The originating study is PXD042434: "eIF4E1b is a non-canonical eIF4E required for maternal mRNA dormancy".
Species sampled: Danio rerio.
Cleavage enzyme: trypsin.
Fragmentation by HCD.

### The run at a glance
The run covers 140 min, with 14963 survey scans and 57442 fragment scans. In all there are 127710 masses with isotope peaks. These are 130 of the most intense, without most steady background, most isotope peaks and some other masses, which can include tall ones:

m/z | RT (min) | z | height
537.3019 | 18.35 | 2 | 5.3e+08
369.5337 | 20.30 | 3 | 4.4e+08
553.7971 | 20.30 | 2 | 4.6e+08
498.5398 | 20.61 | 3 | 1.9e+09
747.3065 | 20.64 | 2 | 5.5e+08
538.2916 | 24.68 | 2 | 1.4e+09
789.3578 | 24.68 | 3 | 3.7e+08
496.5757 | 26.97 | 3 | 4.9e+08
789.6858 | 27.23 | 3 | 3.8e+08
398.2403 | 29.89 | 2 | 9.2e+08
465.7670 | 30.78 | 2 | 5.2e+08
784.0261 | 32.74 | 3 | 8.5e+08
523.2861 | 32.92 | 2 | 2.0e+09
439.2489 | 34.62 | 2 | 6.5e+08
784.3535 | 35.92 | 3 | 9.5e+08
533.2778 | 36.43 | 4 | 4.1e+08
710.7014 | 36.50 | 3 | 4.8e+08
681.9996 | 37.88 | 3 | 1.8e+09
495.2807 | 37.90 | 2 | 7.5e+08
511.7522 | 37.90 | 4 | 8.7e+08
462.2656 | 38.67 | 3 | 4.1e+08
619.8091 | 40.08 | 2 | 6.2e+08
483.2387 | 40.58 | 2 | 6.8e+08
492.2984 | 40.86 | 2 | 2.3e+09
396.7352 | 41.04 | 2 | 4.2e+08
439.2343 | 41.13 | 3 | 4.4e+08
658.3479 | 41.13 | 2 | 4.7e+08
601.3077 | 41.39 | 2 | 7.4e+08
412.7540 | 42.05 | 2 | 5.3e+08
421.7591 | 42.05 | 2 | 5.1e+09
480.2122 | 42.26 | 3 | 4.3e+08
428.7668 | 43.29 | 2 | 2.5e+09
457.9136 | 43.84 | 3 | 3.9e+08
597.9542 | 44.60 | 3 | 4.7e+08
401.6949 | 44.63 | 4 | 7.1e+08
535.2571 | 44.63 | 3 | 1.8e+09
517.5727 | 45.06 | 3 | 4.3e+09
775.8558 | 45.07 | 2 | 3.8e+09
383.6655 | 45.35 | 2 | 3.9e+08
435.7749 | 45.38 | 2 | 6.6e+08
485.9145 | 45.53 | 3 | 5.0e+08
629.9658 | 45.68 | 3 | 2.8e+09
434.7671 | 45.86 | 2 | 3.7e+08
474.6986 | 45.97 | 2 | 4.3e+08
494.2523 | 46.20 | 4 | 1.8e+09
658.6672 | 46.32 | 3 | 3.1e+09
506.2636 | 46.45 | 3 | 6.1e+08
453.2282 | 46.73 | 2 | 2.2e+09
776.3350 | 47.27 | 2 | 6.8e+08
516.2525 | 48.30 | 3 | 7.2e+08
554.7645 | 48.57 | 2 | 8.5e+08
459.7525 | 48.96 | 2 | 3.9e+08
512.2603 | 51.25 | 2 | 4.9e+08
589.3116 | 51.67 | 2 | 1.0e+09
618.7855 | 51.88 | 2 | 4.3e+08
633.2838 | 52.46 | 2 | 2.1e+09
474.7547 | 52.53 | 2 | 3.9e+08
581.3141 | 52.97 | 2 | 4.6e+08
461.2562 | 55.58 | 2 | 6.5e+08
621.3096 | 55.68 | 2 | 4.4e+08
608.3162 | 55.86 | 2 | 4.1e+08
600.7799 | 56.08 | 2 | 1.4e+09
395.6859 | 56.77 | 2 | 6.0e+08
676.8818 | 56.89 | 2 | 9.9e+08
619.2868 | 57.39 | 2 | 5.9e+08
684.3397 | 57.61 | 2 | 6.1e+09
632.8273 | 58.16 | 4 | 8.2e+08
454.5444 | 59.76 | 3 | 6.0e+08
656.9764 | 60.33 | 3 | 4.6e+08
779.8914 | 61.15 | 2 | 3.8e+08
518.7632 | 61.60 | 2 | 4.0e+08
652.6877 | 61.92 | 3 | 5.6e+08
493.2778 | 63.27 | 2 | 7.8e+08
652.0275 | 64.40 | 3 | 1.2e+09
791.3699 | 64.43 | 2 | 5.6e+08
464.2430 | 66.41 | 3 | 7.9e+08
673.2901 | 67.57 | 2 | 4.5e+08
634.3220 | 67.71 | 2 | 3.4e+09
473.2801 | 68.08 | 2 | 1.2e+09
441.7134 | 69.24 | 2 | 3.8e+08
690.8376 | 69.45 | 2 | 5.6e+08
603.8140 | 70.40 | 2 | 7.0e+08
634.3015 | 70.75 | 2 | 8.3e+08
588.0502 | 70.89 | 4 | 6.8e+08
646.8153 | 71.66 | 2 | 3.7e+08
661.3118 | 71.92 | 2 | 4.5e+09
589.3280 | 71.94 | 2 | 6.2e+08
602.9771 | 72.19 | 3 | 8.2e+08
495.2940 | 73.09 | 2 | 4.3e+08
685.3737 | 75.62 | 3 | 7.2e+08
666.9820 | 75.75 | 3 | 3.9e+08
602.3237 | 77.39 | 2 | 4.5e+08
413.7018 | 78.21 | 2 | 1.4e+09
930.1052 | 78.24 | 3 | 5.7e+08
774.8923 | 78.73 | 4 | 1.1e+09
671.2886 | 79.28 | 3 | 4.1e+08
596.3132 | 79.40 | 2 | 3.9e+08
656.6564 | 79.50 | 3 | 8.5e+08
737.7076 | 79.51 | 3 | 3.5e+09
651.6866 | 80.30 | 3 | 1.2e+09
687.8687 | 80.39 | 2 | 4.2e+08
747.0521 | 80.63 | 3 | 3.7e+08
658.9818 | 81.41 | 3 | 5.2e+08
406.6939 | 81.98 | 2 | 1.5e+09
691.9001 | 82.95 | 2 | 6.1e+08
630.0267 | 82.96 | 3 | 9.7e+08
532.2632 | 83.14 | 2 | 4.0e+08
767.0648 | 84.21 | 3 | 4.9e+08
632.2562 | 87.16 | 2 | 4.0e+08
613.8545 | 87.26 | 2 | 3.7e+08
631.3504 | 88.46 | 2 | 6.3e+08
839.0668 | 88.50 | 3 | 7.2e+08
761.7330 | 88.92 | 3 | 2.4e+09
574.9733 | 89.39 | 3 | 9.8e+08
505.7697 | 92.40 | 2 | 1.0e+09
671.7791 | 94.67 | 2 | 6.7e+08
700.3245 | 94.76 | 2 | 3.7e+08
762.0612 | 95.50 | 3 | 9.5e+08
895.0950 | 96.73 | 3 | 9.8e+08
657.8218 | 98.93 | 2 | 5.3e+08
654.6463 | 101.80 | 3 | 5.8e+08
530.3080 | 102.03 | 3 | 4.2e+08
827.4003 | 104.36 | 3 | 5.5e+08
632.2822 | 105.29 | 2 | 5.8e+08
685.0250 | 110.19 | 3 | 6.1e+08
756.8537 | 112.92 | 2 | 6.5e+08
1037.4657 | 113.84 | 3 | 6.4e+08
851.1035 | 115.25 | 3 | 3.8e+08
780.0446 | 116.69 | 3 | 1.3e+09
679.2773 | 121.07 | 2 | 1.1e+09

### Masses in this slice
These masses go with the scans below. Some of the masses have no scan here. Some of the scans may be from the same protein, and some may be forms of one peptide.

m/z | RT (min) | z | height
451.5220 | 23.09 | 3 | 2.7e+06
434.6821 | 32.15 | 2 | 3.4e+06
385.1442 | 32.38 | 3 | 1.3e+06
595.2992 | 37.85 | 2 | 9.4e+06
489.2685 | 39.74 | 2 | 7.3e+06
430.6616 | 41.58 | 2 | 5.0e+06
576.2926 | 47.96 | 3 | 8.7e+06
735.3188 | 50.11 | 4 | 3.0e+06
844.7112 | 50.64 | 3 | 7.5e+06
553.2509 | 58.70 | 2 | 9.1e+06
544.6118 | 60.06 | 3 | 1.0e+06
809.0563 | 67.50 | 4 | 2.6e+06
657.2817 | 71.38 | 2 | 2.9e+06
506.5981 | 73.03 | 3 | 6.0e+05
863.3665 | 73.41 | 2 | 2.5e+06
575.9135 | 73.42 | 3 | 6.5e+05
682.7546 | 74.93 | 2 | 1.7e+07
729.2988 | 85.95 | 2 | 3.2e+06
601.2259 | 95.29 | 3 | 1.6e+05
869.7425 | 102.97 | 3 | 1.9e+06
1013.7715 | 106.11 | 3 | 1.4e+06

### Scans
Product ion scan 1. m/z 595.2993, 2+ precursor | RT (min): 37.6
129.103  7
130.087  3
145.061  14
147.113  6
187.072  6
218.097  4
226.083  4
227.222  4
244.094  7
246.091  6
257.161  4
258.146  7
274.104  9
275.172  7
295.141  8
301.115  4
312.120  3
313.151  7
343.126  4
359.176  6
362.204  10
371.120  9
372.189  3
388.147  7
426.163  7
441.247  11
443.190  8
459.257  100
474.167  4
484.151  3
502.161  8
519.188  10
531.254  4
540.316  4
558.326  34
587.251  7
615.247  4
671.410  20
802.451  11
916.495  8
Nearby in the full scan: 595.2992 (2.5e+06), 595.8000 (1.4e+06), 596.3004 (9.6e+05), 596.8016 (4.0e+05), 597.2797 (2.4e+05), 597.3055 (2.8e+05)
Interpreted peaks: no ion series assigned
Match: not identified

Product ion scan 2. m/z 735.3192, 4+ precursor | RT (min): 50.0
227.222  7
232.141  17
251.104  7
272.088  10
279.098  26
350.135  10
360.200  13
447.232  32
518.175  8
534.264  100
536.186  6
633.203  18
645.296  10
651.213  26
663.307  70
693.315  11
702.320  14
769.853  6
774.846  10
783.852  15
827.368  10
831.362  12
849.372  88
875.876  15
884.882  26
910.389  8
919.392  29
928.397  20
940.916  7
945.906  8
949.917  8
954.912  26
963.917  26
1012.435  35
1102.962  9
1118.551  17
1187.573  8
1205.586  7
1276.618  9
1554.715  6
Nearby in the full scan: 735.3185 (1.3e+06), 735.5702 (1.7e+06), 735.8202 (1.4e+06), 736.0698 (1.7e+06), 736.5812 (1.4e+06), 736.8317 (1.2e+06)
Interpreted peaks:
y(2): 232.141
internal-YS: 251.104
internal-YD: 279.098
internal-AYD: 350.135
y(3): 360.200
y(4): 447.232
b(4)-H2O: 518.175
y(5): 534.264
b(4): 536.186
b(5)-H2O: 633.203
y(6)-H2O: 645.296
b(5): 651.213
y(6): 663.307
b(12)-H2O 2+: 693.315
b(12) 2+: 702.320
b(13)-H2O 2+: 774.846
b(13) 2+: 783.852
b(14) 2+: 827.368
y(8): 849.372
b(15)-H2O 2+: 875.876
b(15) 2+: 884.882
b(16)-H2O 2+: 919.392
b(16) 2+: 928.397
b(17)-H2O 2+: 954.912
b(17) 2+: 963.917
y(9): 1012.435
b(19) 2+: 1102.962
Match: EC[+45.9877]KEDPVTRPTTYSDSAYDAESSQGR
Assignment confidence: 90%
From: Bucky ball (buc, H0WFA5)

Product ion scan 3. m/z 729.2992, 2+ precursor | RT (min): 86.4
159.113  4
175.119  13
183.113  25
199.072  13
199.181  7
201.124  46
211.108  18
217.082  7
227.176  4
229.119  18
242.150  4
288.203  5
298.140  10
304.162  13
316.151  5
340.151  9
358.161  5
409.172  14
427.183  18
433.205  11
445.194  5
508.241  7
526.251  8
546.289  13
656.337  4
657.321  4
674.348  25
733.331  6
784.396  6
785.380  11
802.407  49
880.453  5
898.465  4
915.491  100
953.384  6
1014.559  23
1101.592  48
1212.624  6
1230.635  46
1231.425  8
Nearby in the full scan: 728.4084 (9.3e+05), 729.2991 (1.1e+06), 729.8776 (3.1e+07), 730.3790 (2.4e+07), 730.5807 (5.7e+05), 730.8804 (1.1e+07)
Interpreted peaks:
y(1): 175.119
a(2): 199.181
b(2): 227.176
y(2): 288.203
b(3)-H2O: 358.161
y(8): 953.384
y(10): 1231.425
Match: LLC[+45.9877]EGQESC[+45.9877]DLR
Assignment confidence: 90%
From: Bucky ball (buc, H0WFA5)
Further peaks fit a co-eluting peptide: EVESVLQQLEER, charge 2, m/z 729.87; its peaks: b(2) 229.119, y(2) 304.162, y(3) 433.205, b(4) 445.194, y(4) 546.289, y(5) 674.348, y(6) 802.407, y(7) 915.491, y(8) 1014.559, y(9) 1101.592, y(10) 1230.635

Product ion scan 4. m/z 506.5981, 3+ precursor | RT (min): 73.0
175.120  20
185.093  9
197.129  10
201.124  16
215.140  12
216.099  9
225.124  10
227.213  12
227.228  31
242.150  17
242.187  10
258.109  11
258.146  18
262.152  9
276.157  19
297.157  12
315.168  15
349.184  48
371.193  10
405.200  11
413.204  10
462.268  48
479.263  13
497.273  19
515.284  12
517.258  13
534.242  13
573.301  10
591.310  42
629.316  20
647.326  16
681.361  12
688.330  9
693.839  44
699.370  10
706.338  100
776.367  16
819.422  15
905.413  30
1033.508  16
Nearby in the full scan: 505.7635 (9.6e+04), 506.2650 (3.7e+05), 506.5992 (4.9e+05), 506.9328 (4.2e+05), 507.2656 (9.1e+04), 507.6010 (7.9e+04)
Interpreted peaks:
y(1): 175.120
internal-SP: 185.093
internal-LS: 201.124
b(2): 216.099
y(2): 262.152
b(3)-H2O: 297.157
b(3): 315.168
y(3): 349.184
internal-PSID: 413.204
y(4): 462.268
b(5)-H2O: 497.273
b(5): 515.284
y(5)-H2O: 573.301
y(5): 591.310
b(7)-H2O: 681.361
y(6)-H2O: 688.330
b(7): 699.370
y(6): 706.338
y(7): 819.422
Match: QSVLSPSIDELSSR
Assignment confidence: 99%
From: Bucky ball (buc, H0WFA5)

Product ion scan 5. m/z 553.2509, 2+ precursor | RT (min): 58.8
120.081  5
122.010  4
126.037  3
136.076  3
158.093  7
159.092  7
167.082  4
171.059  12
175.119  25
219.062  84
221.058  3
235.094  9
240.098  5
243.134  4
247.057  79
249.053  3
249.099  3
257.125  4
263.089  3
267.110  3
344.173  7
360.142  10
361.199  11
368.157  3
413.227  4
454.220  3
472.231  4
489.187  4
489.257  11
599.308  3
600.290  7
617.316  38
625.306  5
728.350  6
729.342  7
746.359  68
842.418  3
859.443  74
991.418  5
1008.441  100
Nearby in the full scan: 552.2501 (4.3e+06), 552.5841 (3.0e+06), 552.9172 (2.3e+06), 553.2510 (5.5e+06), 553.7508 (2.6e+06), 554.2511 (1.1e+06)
Interpreted peaks:
y(1)-NH3: 158.093
imm(W): 159.092
y(1): 175.119
a(2): 219.062
internal-C[+45.9877]I-CO: 235.094
internal-IE: 243.134
b(2): 247.057
internal-QQ: 257.125
internal-C[+45.9877]I: 263.089
y(2)-NH3: 344.173
b(3): 360.142
y(2): 361.199
y(3)-NH3: 472.231
b(4): 489.187
y(3): 489.257
y(4)-H2O: 599.308
y(4)-NH3: 600.290
y(4): 617.316
y(5)-H2O: 728.350
y(5): 746.359
y(6)-NH3: 842.418
y(6): 859.443
y(7)-NH3: 991.418
y(7): 1008.441
Match: PC[+45.9877]IEQQWR
Assignment confidence: 90%
From: Bucky ball (buc, H0WFA5)

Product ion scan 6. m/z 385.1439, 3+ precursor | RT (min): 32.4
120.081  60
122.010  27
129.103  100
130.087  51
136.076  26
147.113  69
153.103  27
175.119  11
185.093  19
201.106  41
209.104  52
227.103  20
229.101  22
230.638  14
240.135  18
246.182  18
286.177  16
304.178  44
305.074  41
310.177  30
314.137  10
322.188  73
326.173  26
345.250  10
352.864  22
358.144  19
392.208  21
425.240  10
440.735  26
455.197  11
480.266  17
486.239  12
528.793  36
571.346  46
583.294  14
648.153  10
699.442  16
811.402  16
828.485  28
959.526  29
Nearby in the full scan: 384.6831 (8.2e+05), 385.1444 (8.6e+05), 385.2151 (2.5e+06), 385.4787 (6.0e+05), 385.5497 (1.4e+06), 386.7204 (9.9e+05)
Interpreted peaks:
b(2): 209.104
b(3)-H2O: 304.178
y(2): 305.074
b(3): 322.188
y(5): 648.153
Match: HALPSC[+45.9877]GHHC[+45.9877]
Assignment confidence: 50%
From: Bucky ball (buc, H0WFA5), if the peptide is right

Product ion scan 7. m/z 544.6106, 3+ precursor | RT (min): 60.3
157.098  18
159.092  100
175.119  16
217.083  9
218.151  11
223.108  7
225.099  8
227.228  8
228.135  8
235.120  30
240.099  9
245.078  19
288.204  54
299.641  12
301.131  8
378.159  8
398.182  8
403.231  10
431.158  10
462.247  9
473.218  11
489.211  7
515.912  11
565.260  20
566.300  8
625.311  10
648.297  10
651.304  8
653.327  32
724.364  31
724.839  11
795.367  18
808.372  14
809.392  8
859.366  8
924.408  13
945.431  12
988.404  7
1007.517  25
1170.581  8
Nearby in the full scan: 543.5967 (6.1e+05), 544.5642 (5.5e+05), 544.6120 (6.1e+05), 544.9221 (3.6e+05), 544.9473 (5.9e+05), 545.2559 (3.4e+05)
Interpreted peaks:
y(1): 175.119
b(2): 228.135
y(2): 288.204
internal-PHY: 398.182
y(3): 403.231
b(4): 462.247
y(4): 566.300
b(5): 625.311
y(5): 653.327
y(6): 724.364
b(7): 809.392
y(9): 1007.517
y(10): 1170.581
Match: INPHYPSVASYDLR
Assignment confidence: 99%
From: Bucky ball (buc, H0WFA5)

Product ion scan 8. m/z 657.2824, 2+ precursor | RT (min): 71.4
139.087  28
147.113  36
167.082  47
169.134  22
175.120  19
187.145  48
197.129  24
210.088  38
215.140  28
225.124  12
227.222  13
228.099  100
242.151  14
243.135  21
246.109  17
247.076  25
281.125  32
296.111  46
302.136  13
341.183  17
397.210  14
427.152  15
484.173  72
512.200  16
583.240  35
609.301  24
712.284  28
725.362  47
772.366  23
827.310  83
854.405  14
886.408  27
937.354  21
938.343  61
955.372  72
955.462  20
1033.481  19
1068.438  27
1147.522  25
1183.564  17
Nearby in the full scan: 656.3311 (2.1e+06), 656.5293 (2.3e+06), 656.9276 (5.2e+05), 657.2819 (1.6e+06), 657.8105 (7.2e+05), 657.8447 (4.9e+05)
Interpreted peaks:
y(1): 147.113
internal-TL-CO: 187.145
internal-TL-H2O: 197.129
internal-TL: 215.140
b(3)-H2O: 228.099
internal-LQ: 242.151
b(3): 246.109
y(2): 296.111
b(4)-H2O: 341.183
y(3): 427.152
y(4): 484.173
y(5): 583.240
y(6): 712.284
y(7): 827.310
y(8)-H2O: 937.354
y(8)-NH3: 938.343
y(8): 955.372
Match: GSTLQDEVGMC[+45.9877]K
Assignment confidence: 90%
From: Bucky ball (buc, H0WFA5)

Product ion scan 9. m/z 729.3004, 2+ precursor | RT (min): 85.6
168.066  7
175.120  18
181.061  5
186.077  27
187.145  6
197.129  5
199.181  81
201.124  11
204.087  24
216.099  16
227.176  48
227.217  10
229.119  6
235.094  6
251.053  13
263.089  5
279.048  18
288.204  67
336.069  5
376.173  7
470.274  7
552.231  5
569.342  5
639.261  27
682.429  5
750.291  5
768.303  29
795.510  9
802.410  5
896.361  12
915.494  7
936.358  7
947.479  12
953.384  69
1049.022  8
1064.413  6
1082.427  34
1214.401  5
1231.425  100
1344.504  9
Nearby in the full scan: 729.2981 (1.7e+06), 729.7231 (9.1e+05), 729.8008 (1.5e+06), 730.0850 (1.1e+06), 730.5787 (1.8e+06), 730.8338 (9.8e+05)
The same precursor as scan 3. The peaks in common include that scan's b(2), y(1), y(2), y(8) and y(10).
Interpreted peaks:
y(1): 175.120
a(2): 199.181
internal-DL-CO: 201.124
b(2): 227.176
internal-DL: 229.119
internal-LC[+45.9877]-CO: 235.094
internal-C[+45.9877]E-CO: 251.053
internal-LC[+45.9877]: 263.089
internal-C[+45.9877]E: 279.048
y(2): 288.204
internal-C[+45.9877]EG: 336.069
b(3): 376.173
y(4): 552.231
y(5): 639.261
y(6)-H2O: 750.291
y(6): 768.303
y(7): 896.361
y(8)-NH3: 936.358
y(8): 953.384
y(9)-H2O: 1064.413
y(9): 1082.427
y(10)-NH3: 1214.401
y(10): 1231.425
y(11): 1344.504
Match: LLC[+45.9877]EGQESC[+45.9877]DLR
Assignment confidence: 90%
From: Bucky ball (buc, H0WFA5)

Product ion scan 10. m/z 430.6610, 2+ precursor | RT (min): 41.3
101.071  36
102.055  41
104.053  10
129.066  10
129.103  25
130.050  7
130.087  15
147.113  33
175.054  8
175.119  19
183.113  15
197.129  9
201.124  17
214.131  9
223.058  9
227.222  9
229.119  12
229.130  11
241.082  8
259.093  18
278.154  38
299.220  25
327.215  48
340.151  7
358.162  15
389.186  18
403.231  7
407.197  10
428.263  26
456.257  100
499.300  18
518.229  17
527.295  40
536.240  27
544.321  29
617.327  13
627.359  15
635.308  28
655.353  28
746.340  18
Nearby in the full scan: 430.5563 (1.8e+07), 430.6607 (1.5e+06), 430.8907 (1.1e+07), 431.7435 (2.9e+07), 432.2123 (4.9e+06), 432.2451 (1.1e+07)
Interpreted peaks:
imm(Q): 101.071
y(1)-H2O: 129.103
y(1)-NH3: 130.087
y(1): 147.113
a(2): 223.058
Match: TC[+45.9877]SVC[+45.9877]QK
Assignment confidence: 60%
From: Bucky ball (buc, H0WFA5), if the peptide is right
Further peaks fit a co-eluting peptide: RGLEAQVEEMK, charge 3, m/z 430.56; its peaks: b(2) 214.131, y(2) 278.154, b(3) 327.215, y(3) 407.197, b(4) 456.257, b(5) 527.295, y(4) 536.240, y(5) 635.308, b(6) 655.353

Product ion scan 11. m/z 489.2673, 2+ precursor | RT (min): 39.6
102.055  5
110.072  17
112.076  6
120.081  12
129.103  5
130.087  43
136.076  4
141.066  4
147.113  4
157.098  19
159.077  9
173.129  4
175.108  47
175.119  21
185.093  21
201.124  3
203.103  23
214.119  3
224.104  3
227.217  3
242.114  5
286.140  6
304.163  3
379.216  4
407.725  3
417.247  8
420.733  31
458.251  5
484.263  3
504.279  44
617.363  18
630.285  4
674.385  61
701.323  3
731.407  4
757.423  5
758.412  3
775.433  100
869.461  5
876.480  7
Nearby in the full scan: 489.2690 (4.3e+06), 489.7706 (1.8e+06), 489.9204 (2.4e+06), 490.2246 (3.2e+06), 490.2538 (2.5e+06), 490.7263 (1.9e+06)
Interpreted peaks:
imm(E): 102.055
internal-TG-H2O: 141.066
internal-TG: 159.077
internal-LS-CO: 173.129
a(2): 175.108
y(1): 175.119
b(2)-H2O: 185.093
internal-LS: 201.124
b(2): 203.103
b(3)-H2O: 286.140
y(2): 304.163
y(7)-H2O 2+: 379.216
y(3): 417.247
y(4): 504.279
y(5): 617.363
y(7)-H2O: 757.423
y(7)-NH3: 758.412
y(7): 775.433
y(8): 876.480
Match: TTTGLSLER
Assignment confidence: 99%
From: Bucky ball (buc, H0WFA5)

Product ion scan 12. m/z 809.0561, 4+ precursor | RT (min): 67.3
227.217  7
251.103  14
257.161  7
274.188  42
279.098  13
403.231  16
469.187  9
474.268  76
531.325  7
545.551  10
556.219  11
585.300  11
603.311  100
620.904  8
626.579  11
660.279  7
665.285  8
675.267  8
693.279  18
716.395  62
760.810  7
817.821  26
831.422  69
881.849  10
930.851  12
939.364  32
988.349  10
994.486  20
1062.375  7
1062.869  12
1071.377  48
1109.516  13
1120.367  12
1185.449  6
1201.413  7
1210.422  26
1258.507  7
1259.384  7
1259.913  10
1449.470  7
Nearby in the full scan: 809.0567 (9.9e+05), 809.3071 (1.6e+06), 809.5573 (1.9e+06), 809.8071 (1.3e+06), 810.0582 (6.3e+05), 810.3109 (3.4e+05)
Interpreted peaks:
internal-DY-CO: 251.103
y(2)-NH3: 257.161
y(2): 274.188
internal-DY: 279.098
y(3): 403.231
b(4): 469.187
y(4): 474.268
b(5): 556.219
y(5)-H2O: 585.300
y(5): 603.311
b(11) 2+: 660.279
a(6): 665.285
b(6)-H2O: 675.267
b(6): 693.279
y(6): 716.395
b(14)-H3PO4 2+: 817.821
y(7): 831.422
b(15)-H3PO4 2+: 881.849
b(16)-H3PO4 2+: 939.364
b(16) 2+: 988.349
y(8): 994.486
b(18)-H3PO4 2+: 1071.377
y(9): 1109.516
b(18) 2+: 1120.367
b(20)-H3PO4 2+: 1210.422
y(10): 1258.507
Match: MAEHSHPERDEMS[+79.9663]DQDC[+45.9877]DYDLEAEVR
Assignment confidence: 85%
From: Bucky ball (buc, H0WFA5)

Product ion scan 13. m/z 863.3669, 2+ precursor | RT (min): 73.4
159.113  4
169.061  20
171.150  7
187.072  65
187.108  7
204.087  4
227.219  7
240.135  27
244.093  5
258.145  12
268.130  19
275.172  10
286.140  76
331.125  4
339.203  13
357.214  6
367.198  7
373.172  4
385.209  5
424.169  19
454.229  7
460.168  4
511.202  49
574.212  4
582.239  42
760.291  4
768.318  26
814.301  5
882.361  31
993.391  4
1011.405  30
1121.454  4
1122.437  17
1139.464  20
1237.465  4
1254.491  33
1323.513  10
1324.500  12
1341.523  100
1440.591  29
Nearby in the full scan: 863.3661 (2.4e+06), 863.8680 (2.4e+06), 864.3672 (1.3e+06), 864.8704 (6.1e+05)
Interpreted peaks:
internal-VS-CO: 159.113
b(2)-H2O: 169.061
b(2): 187.072
internal-VS: 187.108
internal-DQ: 244.093
a(3): 258.145
b(3)-H2O: 268.130
y(3): 275.172
b(3): 286.140
internal-SDQ: 331.125
a(4): 357.214
b(4)-H2O: 367.198
b(4): 385.209
y(4): 424.169
b(5)-H2O: 454.229
internal-SDQE: 460.168
y(5): 511.202
y(6): 582.239
y(7): 768.318
y(8): 882.361
y(9)-H2O: 993.391
y(9): 1011.405
y(10)-H2O: 1121.454
y(10)-NH3: 1122.437
y(10): 1139.464
y(11)-NH3: 1237.465
y(11): 1254.491
y(12)-H2O: 1323.513
y(12)-NH3: 1324.500
y(12): 1341.523
y(13): 1440.591
Match: EGVVSDQENWASC[+45.9877]GAK
Assignment confidence: 90%
From: Bucky ball (buc, H0WFA5)

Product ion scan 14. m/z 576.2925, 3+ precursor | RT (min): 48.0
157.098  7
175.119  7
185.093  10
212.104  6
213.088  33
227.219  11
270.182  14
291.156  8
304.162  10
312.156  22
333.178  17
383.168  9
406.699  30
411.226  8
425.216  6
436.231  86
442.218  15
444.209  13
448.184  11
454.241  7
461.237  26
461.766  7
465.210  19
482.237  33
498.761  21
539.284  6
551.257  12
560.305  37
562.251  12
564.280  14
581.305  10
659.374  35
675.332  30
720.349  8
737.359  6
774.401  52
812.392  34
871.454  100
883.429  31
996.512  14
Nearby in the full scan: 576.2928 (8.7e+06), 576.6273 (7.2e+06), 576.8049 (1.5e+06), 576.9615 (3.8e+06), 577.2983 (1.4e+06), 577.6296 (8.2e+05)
Interpreted peaks:
internal-PD-CO: 185.093
internal-PN: 212.104
internal-PD: 213.088
internal-PDV: 312.156
y(3): 333.178
b(4): 383.168
internal-PDVV: 411.226
internal-PNNV: 425.216
y(8) 2+: 436.231
y(4)-NH3: 444.209
a(5): 454.241
y(4): 461.237
b(5)-NH3: 465.210
b(5): 482.237
internal-PDVVQ: 539.284
y(5): 560.305
b(6)-NH3: 564.280
b(6): 581.305
y(6): 659.374
b(8)-H2O: 737.359
y(7): 774.401
y(8): 871.454
Match: GPNNVVSSTPDVVQGEK
Assignment confidence: 99%
From: Bucky ball (buc, H0WFA5)

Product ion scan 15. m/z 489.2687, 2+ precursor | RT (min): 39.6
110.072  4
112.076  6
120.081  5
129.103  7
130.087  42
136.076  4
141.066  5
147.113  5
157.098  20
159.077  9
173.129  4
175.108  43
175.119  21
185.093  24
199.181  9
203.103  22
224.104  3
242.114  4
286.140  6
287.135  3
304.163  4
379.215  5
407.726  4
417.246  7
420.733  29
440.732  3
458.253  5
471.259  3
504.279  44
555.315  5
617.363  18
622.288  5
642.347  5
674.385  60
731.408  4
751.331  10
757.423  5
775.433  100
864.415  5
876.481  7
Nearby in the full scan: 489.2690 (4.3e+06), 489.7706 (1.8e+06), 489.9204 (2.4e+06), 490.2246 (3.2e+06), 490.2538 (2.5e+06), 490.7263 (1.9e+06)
Same precursor as scan 11 and at about the same time. The peaks in common include scan 11's b(2), y(1), y(2), y(3), y(4), y(5), y(7) and y(8).
Interpreted peaks:
internal-TG-H2O: 141.066
internal-TG: 159.077
a(2): 175.108
y(1): 175.119
b(2)-H2O: 185.093
b(2): 203.103
b(3)-H2O: 286.140
y(2)-NH3: 287.135
y(2): 304.163
y(7)-H2O 2+: 379.215
y(3): 417.246
y(4): 504.279
y(5): 617.363
y(7)-H2O: 757.423
y(7): 775.433
y(8): 876.481
Match: TTTGLSLER
Assignment confidence: 99%
From: Bucky ball (buc, H0WFA5)

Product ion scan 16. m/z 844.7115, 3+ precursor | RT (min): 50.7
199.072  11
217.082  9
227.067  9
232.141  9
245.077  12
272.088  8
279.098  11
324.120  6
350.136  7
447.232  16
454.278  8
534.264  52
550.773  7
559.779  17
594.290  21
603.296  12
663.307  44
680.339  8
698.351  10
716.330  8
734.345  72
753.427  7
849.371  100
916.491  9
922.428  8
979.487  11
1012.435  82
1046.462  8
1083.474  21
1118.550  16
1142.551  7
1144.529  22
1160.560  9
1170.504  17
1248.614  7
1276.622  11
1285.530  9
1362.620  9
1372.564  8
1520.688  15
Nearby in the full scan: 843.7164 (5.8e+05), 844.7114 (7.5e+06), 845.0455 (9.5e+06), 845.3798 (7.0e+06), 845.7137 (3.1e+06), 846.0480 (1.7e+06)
Relative to scan 2, the neutral mass is about 406.14 Da lighter. The peaks in common include scan 2's y(2), y(4), y(5), y(6), y(8) and y(9). Shifted by that mass: scan 2's b(5) to 245.077 (b(2) here).
Interpreted peaks:
a(2): 217.082
b(2)-H2O: 227.067
y(2): 232.141
b(2): 245.077
internal-YD: 279.098
b(3)-H2O: 324.120
internal-AYD: 350.136
y(4): 447.232
internal-PVTR: 454.278
y(5): 534.264
y(6): 663.307
b(6)-H2O: 680.339
b(6): 698.351
y(7)-H2O: 716.330
y(7): 734.345
y(8): 849.371
b(9)-H2O: 979.487
y(9): 1012.435
y(19) 2+: 1046.462
y(10): 1083.474
b(10)-H2O: 1142.551
y(21) 2+: 1144.529
b(10): 1160.560
y(11): 1170.504
y(12): 1285.530
b(12): 1362.620
y(13): 1372.564
b(14): 1520.688
Match: EDPVTRPTTYSDSAYDAESSQGR
Assignment confidence: 99%
From: Bucky ball (buc, H0WFA5)

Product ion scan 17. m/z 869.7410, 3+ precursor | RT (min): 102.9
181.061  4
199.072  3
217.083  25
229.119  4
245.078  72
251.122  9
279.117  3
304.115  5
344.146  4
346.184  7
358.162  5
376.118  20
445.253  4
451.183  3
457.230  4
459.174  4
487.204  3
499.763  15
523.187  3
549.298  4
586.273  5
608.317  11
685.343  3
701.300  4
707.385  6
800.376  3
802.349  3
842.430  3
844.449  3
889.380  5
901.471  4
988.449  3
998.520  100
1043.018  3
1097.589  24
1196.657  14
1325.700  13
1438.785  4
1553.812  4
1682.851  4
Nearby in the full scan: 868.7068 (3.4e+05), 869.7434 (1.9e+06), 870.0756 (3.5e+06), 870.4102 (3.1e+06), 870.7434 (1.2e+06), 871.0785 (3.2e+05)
Interpreted peaks:
a(2): 217.083
internal-VE: 229.119
b(2): 245.078
internal-MF-CO: 251.122
internal-MF: 279.117
internal-STD: 304.115
internal-DVE: 344.146
y(4): 346.184
internal-EDL: 358.162
b(3): 376.118
y(5): 445.253
internal-FSTD: 451.183
internal-VEDL: 457.230
internal-DVED: 459.174
internal-EDLE: 487.204
y(10) 2+: 499.763
b(4): 523.187
y(11) 2+: 549.298
y(6): 608.317
y(7): 707.385
y(8): 844.449
y(9): 901.471
y(10): 998.520
y(20) 2+: 1043.018
y(11): 1097.589
y(12): 1196.657
y(13): 1325.700
y(14): 1438.785
y(15): 1553.812
y(16): 1682.851
Match: DEMFSTDVEDLEVVPGHVYVGGGR
Assignment confidence: 99%
From: Bucky ball (buc, H0WFA5)

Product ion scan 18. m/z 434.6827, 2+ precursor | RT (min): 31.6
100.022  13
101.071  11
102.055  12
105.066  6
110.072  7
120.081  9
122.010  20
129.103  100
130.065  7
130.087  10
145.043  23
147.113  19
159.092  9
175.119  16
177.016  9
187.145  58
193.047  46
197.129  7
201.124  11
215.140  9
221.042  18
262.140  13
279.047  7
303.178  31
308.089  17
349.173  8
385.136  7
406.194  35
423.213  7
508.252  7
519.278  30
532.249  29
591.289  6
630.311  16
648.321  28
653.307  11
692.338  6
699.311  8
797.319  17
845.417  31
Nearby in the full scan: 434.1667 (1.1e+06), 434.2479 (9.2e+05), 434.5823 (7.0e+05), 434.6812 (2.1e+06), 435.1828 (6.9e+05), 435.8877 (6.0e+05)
Interpreted peaks:
imm(E): 102.055
y(1)-H2O: 129.103
y(1)-NH3: 130.087
y(1): 147.113
a(2): 193.047
b(2): 221.042
y(2): 262.140
y(3): 349.173
y(4): 406.194
y(5): 519.278
y(6)-H2O: 630.311
y(6): 648.321
y(7): 797.319
Match: AC[+45.9877]ELGSDK
Assignment confidence: 90%
From: Bucky ball (buc, H0WFA5)

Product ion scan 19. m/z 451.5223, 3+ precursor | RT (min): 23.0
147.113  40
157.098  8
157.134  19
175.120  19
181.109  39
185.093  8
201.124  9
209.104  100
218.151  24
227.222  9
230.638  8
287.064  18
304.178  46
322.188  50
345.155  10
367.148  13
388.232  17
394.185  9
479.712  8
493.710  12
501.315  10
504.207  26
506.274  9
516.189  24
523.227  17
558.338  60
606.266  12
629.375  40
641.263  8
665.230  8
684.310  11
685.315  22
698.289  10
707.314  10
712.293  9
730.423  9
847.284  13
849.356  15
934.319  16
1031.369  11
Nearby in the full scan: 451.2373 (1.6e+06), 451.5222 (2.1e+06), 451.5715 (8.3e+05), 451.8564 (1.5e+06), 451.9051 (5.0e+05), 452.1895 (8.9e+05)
Interpreted peaks:
y(1): 147.113
internal-PS-CO: 157.098
a(2): 181.109
internal-PS: 185.093
y(2)-NH3: 201.124
b(2): 209.104
y(2): 218.151
internal-HC[+45.9877]: 287.064
b(3)-H2O: 304.178
b(3): 322.188
y(3): 367.148
b(9) 2+: 493.710
y(4): 504.207
b(5): 506.274
y(9) 2+: 516.189
y(5): 641.263
internal-PSC[+45.9877]GHH: 665.230
y(6): 698.289
b(7): 712.293
y(7): 847.284
b(8): 849.356
y(8): 934.319
y(9): 1031.369
Match: HALPSC[+45.9877]GHHC[+45.9877]AK
Assignment confidence: 90%
From: Bucky ball (buc, H0WFA5)
Further peaks fit a co-eluting peptide: HAQGETTAGINVR, charge 3, m/z 451.90; its peaks: y(1) 175.120, y(3) 388.232, b(4) 394.185, y(4) 501.315, b(5) 523.227, y(5) 558.338, y(6) 629.375, y(7) 730.423

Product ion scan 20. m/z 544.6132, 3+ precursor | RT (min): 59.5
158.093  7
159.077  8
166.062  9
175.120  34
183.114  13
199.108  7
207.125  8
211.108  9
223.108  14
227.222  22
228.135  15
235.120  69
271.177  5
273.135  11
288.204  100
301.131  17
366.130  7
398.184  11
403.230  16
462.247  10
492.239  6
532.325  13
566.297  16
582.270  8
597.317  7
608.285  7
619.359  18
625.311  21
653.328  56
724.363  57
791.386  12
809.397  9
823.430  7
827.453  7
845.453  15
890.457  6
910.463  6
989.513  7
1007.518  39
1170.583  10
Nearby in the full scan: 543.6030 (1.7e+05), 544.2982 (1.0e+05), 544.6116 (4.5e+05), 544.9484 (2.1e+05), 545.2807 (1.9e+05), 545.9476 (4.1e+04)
Same precursor as scan 7. The peaks in common include scan 7's y(1), y(2), y(3), y(4), y(5), y(6), y(9) and y(10).
Interpreted peaks:
y(1)-NH3: 158.093
internal-AS: 159.077
y(1): 175.120
internal-PH-CO: 207.125
b(2)-NH3: 211.108
b(2): 228.135
internal-PH: 235.120
y(2)-NH3: 271.177
internal-HY-CO: 273.135
y(2): 288.204
internal-HY: 301.131
internal-SYD: 366.130
internal-PHY: 398.184
y(3): 403.230
b(4): 462.247
y(4): 566.297
internal-PHYPS: 582.270
a(5): 597.317
b(5)-NH3: 608.285
b(5): 625.311
y(5): 653.328
y(6): 724.363
b(7)-H2O: 791.386
b(7): 809.397
y(7): 823.430
b(8)-H2O: 890.457
y(8): 910.463
y(9)-H2O: 989.513
y(9): 1007.518
y(10): 1170.583
Match: INPHYPSVASYDLR
Assignment confidence: 99%
From: Bucky ball (buc, H0WFA5)

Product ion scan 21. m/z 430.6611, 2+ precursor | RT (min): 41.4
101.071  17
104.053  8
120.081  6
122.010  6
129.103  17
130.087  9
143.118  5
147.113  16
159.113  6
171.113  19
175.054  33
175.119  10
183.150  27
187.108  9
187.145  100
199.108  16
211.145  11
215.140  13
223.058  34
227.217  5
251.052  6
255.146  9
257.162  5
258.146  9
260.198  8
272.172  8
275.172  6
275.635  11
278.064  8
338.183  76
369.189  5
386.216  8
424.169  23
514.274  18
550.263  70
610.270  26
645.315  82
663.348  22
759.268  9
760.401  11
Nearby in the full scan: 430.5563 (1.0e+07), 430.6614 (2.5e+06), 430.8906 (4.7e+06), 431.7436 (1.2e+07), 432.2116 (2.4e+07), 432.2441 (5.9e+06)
Interpreted peaks:
imm(Q): 101.071
y(1)-H2O: 129.103
y(1)-NH3: 130.087
y(1): 147.113
a(2): 223.058
b(2): 251.052
y(2)-H2O: 257.162
y(2)-NH3: 258.146
y(2): 275.172
y(3): 424.169
y(5): 610.270
y(6): 759.268
Match: TC[+45.9877]SVC[+45.9877]QK
Assignment confidence: 90%
From: Bucky ball (buc, H0WFA5)

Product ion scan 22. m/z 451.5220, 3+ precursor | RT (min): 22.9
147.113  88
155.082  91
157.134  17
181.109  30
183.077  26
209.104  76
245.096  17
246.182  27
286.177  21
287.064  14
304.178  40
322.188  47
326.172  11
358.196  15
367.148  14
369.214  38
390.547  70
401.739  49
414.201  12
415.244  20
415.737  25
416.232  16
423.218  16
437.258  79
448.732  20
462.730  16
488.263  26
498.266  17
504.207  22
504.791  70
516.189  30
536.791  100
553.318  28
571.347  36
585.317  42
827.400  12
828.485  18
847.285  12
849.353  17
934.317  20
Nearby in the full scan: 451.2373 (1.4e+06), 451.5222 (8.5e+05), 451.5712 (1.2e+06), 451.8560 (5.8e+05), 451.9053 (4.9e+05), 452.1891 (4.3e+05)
Same precursor as scan 19 and at about the same time. The peaks in common include scan 19's b(3), b(8), y(1), y(3), y(4), y(7), y(8) and y(9) 2+.
Interpreted peaks:
y(1): 147.113
a(2): 181.109
b(2): 209.104
b(3)-H2O: 304.178
b(3): 322.188
y(3): 367.148
internal-ALPS: 369.214
b(5)-H2O: 488.263
y(4): 504.207
y(9) 2+: 516.189
y(7): 847.285
b(8): 849.353
y(8): 934.317
Match: HALPSC[+45.9877]GHHC[+45.9877]AK
Assignment confidence: 90%
From: Bucky ball (buc, H0WFA5)

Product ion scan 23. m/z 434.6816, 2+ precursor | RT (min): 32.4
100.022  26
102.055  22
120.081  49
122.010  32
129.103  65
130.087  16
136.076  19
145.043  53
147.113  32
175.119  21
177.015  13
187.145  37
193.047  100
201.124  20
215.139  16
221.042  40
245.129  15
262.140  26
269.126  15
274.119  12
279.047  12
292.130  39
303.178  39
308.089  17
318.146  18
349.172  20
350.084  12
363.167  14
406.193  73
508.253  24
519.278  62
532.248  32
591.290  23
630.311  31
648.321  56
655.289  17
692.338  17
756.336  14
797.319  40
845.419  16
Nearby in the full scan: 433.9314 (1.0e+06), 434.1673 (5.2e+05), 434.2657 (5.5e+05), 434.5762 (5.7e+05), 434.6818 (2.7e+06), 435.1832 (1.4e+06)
The same precursor as scan 18. Recurring here: scan 18's b(2), y(1), y(2), y(3), y(4), y(5), y(6) and y(7).
Interpreted peaks:
imm(E): 102.055
y(1)-H2O: 129.103
y(1)-NH3: 130.087
y(1): 147.113
a(2): 193.047
b(2): 221.042
y(2): 262.140
internal-C[+45.9877]E: 279.047
y(3): 349.172
b(3): 350.084
y(4): 406.193
y(5): 519.278
y(6)-H2O: 630.311
y(6): 648.321
y(7): 797.319
Match: AC[+45.9877]ELGSDK
Assignment confidence: 90%
From: Bucky ball (buc, H0WFA5)

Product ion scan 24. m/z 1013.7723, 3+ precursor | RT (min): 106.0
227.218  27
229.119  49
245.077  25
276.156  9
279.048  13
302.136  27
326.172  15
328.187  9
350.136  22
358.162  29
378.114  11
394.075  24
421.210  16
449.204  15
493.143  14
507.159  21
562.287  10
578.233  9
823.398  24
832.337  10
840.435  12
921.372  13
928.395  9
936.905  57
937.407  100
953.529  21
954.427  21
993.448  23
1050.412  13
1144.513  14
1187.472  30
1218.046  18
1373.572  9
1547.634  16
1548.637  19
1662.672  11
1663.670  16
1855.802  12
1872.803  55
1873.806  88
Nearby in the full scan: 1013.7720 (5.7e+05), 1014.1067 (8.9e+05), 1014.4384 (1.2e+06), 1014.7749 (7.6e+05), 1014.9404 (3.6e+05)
Interpreted peaks:
b(2): 229.119
y(2): 276.156
internal-SDV: 302.136
internal-PLD: 326.172
internal-DVL: 328.187
internal-FSD: 350.136
b(3): 358.162
internal-EC[+45.9877]V: 378.114
internal-DEC[+45.9877]: 394.075
internal-VFSD: 449.204
internal-DEC[+45.9877]V: 493.143
b(4): 507.159
y(7): 921.372
y(16)-NH3 2+: 928.395
y(16) 2+: 936.905
y(16) 2+ isotope: 937.407
y(17) 2+: 993.448
y(8): 1050.412
y(9): 1187.472
y(11): 1373.572
y(13): 1547.634
y(13) isotope: 1548.637
y(14): 1662.672
y(14) isotope: 1663.670
y(16): 1872.803
y(16) isotope: 1873.806
Match: LDEC[+45.9877]VFSDVLPLDSSSVHEEEEEEEK
Assignment confidence: 90%
From: Bucky ball (buc, H0WFA5)

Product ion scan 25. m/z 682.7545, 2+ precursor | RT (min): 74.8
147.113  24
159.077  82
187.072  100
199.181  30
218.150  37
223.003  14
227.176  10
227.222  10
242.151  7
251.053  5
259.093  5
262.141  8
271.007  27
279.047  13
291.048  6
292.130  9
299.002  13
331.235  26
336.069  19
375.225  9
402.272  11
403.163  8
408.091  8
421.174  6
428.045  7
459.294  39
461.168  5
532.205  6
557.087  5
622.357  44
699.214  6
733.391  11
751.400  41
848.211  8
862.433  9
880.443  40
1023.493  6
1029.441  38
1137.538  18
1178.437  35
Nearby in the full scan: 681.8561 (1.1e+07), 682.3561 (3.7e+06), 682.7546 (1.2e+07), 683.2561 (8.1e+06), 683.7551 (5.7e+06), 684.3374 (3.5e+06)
Interpreted peaks:
y(1): 147.113
a(2): 159.077
b(2): 187.072
y(2): 218.150
internal-GAL: 242.151
internal-EC[+45.9877]-CO: 251.053
internal-EE: 259.093
internal-C[+45.9877]C[+45.9877]-CO: 271.007
internal-EC[+45.9877]: 279.047
internal-YGA: 292.130
internal-C[+45.9877]C[+45.9877]: 299.002
y(3): 331.235
b(3): 336.069
y(4): 402.272
internal-C[+45.9877]EE: 408.091
internal-EYGA: 421.174
internal-EC[+45.9877]C[+45.9877]: 428.045
y(5): 459.294
internal-EC[+45.9877]C[+45.9877]E: 557.087
y(6): 622.357
y(7)-H2O: 733.391
y(7): 751.400
y(8)-H2O: 862.433
y(8): 880.443
y(9): 1029.441
y(10): 1178.437
Match: GEC[+45.9877]C[+45.9877]EEYGALAK
Assignment confidence: 90%
From: Bucky ball (buc, H0WFA5)

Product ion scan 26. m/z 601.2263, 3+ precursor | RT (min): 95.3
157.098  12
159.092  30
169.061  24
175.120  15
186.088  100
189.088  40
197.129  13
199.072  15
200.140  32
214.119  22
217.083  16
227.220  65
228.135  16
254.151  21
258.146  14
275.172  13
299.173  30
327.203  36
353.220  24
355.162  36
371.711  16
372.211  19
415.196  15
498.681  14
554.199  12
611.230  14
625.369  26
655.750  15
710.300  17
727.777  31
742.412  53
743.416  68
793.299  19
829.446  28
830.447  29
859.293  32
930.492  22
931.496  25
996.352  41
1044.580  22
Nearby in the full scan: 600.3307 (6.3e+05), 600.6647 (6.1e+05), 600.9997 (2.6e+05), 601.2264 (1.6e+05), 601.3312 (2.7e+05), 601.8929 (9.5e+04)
Interpreted peaks:
imm(W): 159.092
y(1): 175.120
a(2): 189.088
b(2)-H2O: 199.072
b(2): 217.083
internal-VSA: 258.146
y(8) 2+: 498.681
y(9)-NH3 2+: 554.199
y(5): 611.230
y(10) 2+: 655.750
y(6): 710.300
y(12) 2+: 727.777
y(13) 2+: 793.299
y(7): 859.293
y(8): 996.352
Match: DTMGSWQHC[+45.9877]VSAC[+45.9877]ER
Assignment confidence: 90%
From: Bifunctional polynucleotide phosphatase/kinase (pnkp, A0A0R4IRS4)
Further peaks fit a co-eluting peptide: ANIVNLMLTSPEQIQK, charge 3, m/z 600.33; its peaks: b(2) 186.088, y(2) 275.172, b(3) 299.173, b(6) 625.369, y(6) 742.412, y(7) 829.446, y(8) 930.492

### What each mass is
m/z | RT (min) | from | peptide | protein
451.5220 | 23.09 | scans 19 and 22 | HALPSC[+45.9877]GHHC[+45.9877]AK | buc
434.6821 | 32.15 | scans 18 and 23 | AC[+45.9877]ELGSDK | buc
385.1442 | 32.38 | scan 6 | HALPSC[+45.9877]GHHC[+45.9877] (uncertain) | buc, if the peptide is right
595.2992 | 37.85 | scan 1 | unknown | -
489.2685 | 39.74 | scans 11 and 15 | TTTGLSLER | buc
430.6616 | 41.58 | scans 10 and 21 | TC[+45.9877]SVC[+45.9877]QK | buc
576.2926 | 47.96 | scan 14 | GPNNVVSSTPDVVQGEK | buc
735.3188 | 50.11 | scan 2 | EC[+45.9877]KEDPVTRPTTYSDSAYDAESSQGR | buc
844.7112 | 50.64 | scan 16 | EDPVTRPTTYSDSAYDAESSQGR | buc
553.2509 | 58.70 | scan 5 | PC[+45.9877]IEQQWR | buc
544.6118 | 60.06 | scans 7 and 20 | INPHYPSVASYDLR | buc
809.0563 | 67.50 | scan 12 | MAEHSHPERDEMS[+79.9663]DQDC[+45.9877]DYDLEAEVR | buc
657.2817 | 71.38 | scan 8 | GSTLQDEVGMC[+45.9877]K | buc
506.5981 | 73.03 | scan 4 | QSVLSPSIDELSSR | buc
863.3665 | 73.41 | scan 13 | EGVVSDQENWASC[+45.9877]GAK | buc
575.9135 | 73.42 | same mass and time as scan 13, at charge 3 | EGVVSDQENWASC[+45.9877]GAK | buc
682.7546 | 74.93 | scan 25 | GEC[+45.9877]C[+45.9877]EEYGALAK | buc
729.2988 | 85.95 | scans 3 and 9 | LLC[+45.9877]EGQESC[+45.9877]DLR | buc
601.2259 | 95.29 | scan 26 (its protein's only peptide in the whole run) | DTMGSWQHC[+45.9877]VSAC[+45.9877]ER | pnkp (rests on one peptide)
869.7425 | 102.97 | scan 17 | DEMFSTDVEDLEVVPGHVYVGGGR | buc
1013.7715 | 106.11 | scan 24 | LDEC[+45.9877]VFSDVLPLDSSSVHEEEEEEEK | buc

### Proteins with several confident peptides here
- Scans 2, 3, 4, 5, 7, 8, 9, 11, 12, 13, 14, 15, 16, 17, 18, 19, 20, 21, 22, 23, 24 and 25: 17 peptides of Bucky ball (buc, H0WFA5). These scans cover residues 89-102, 141-165, 181-232, 322-330, 371-408, 429-435, 441-478, 495-506, 512-523, 532-543 and 556-579 of its 639 residues. Scans 6 and 10 may belong here too.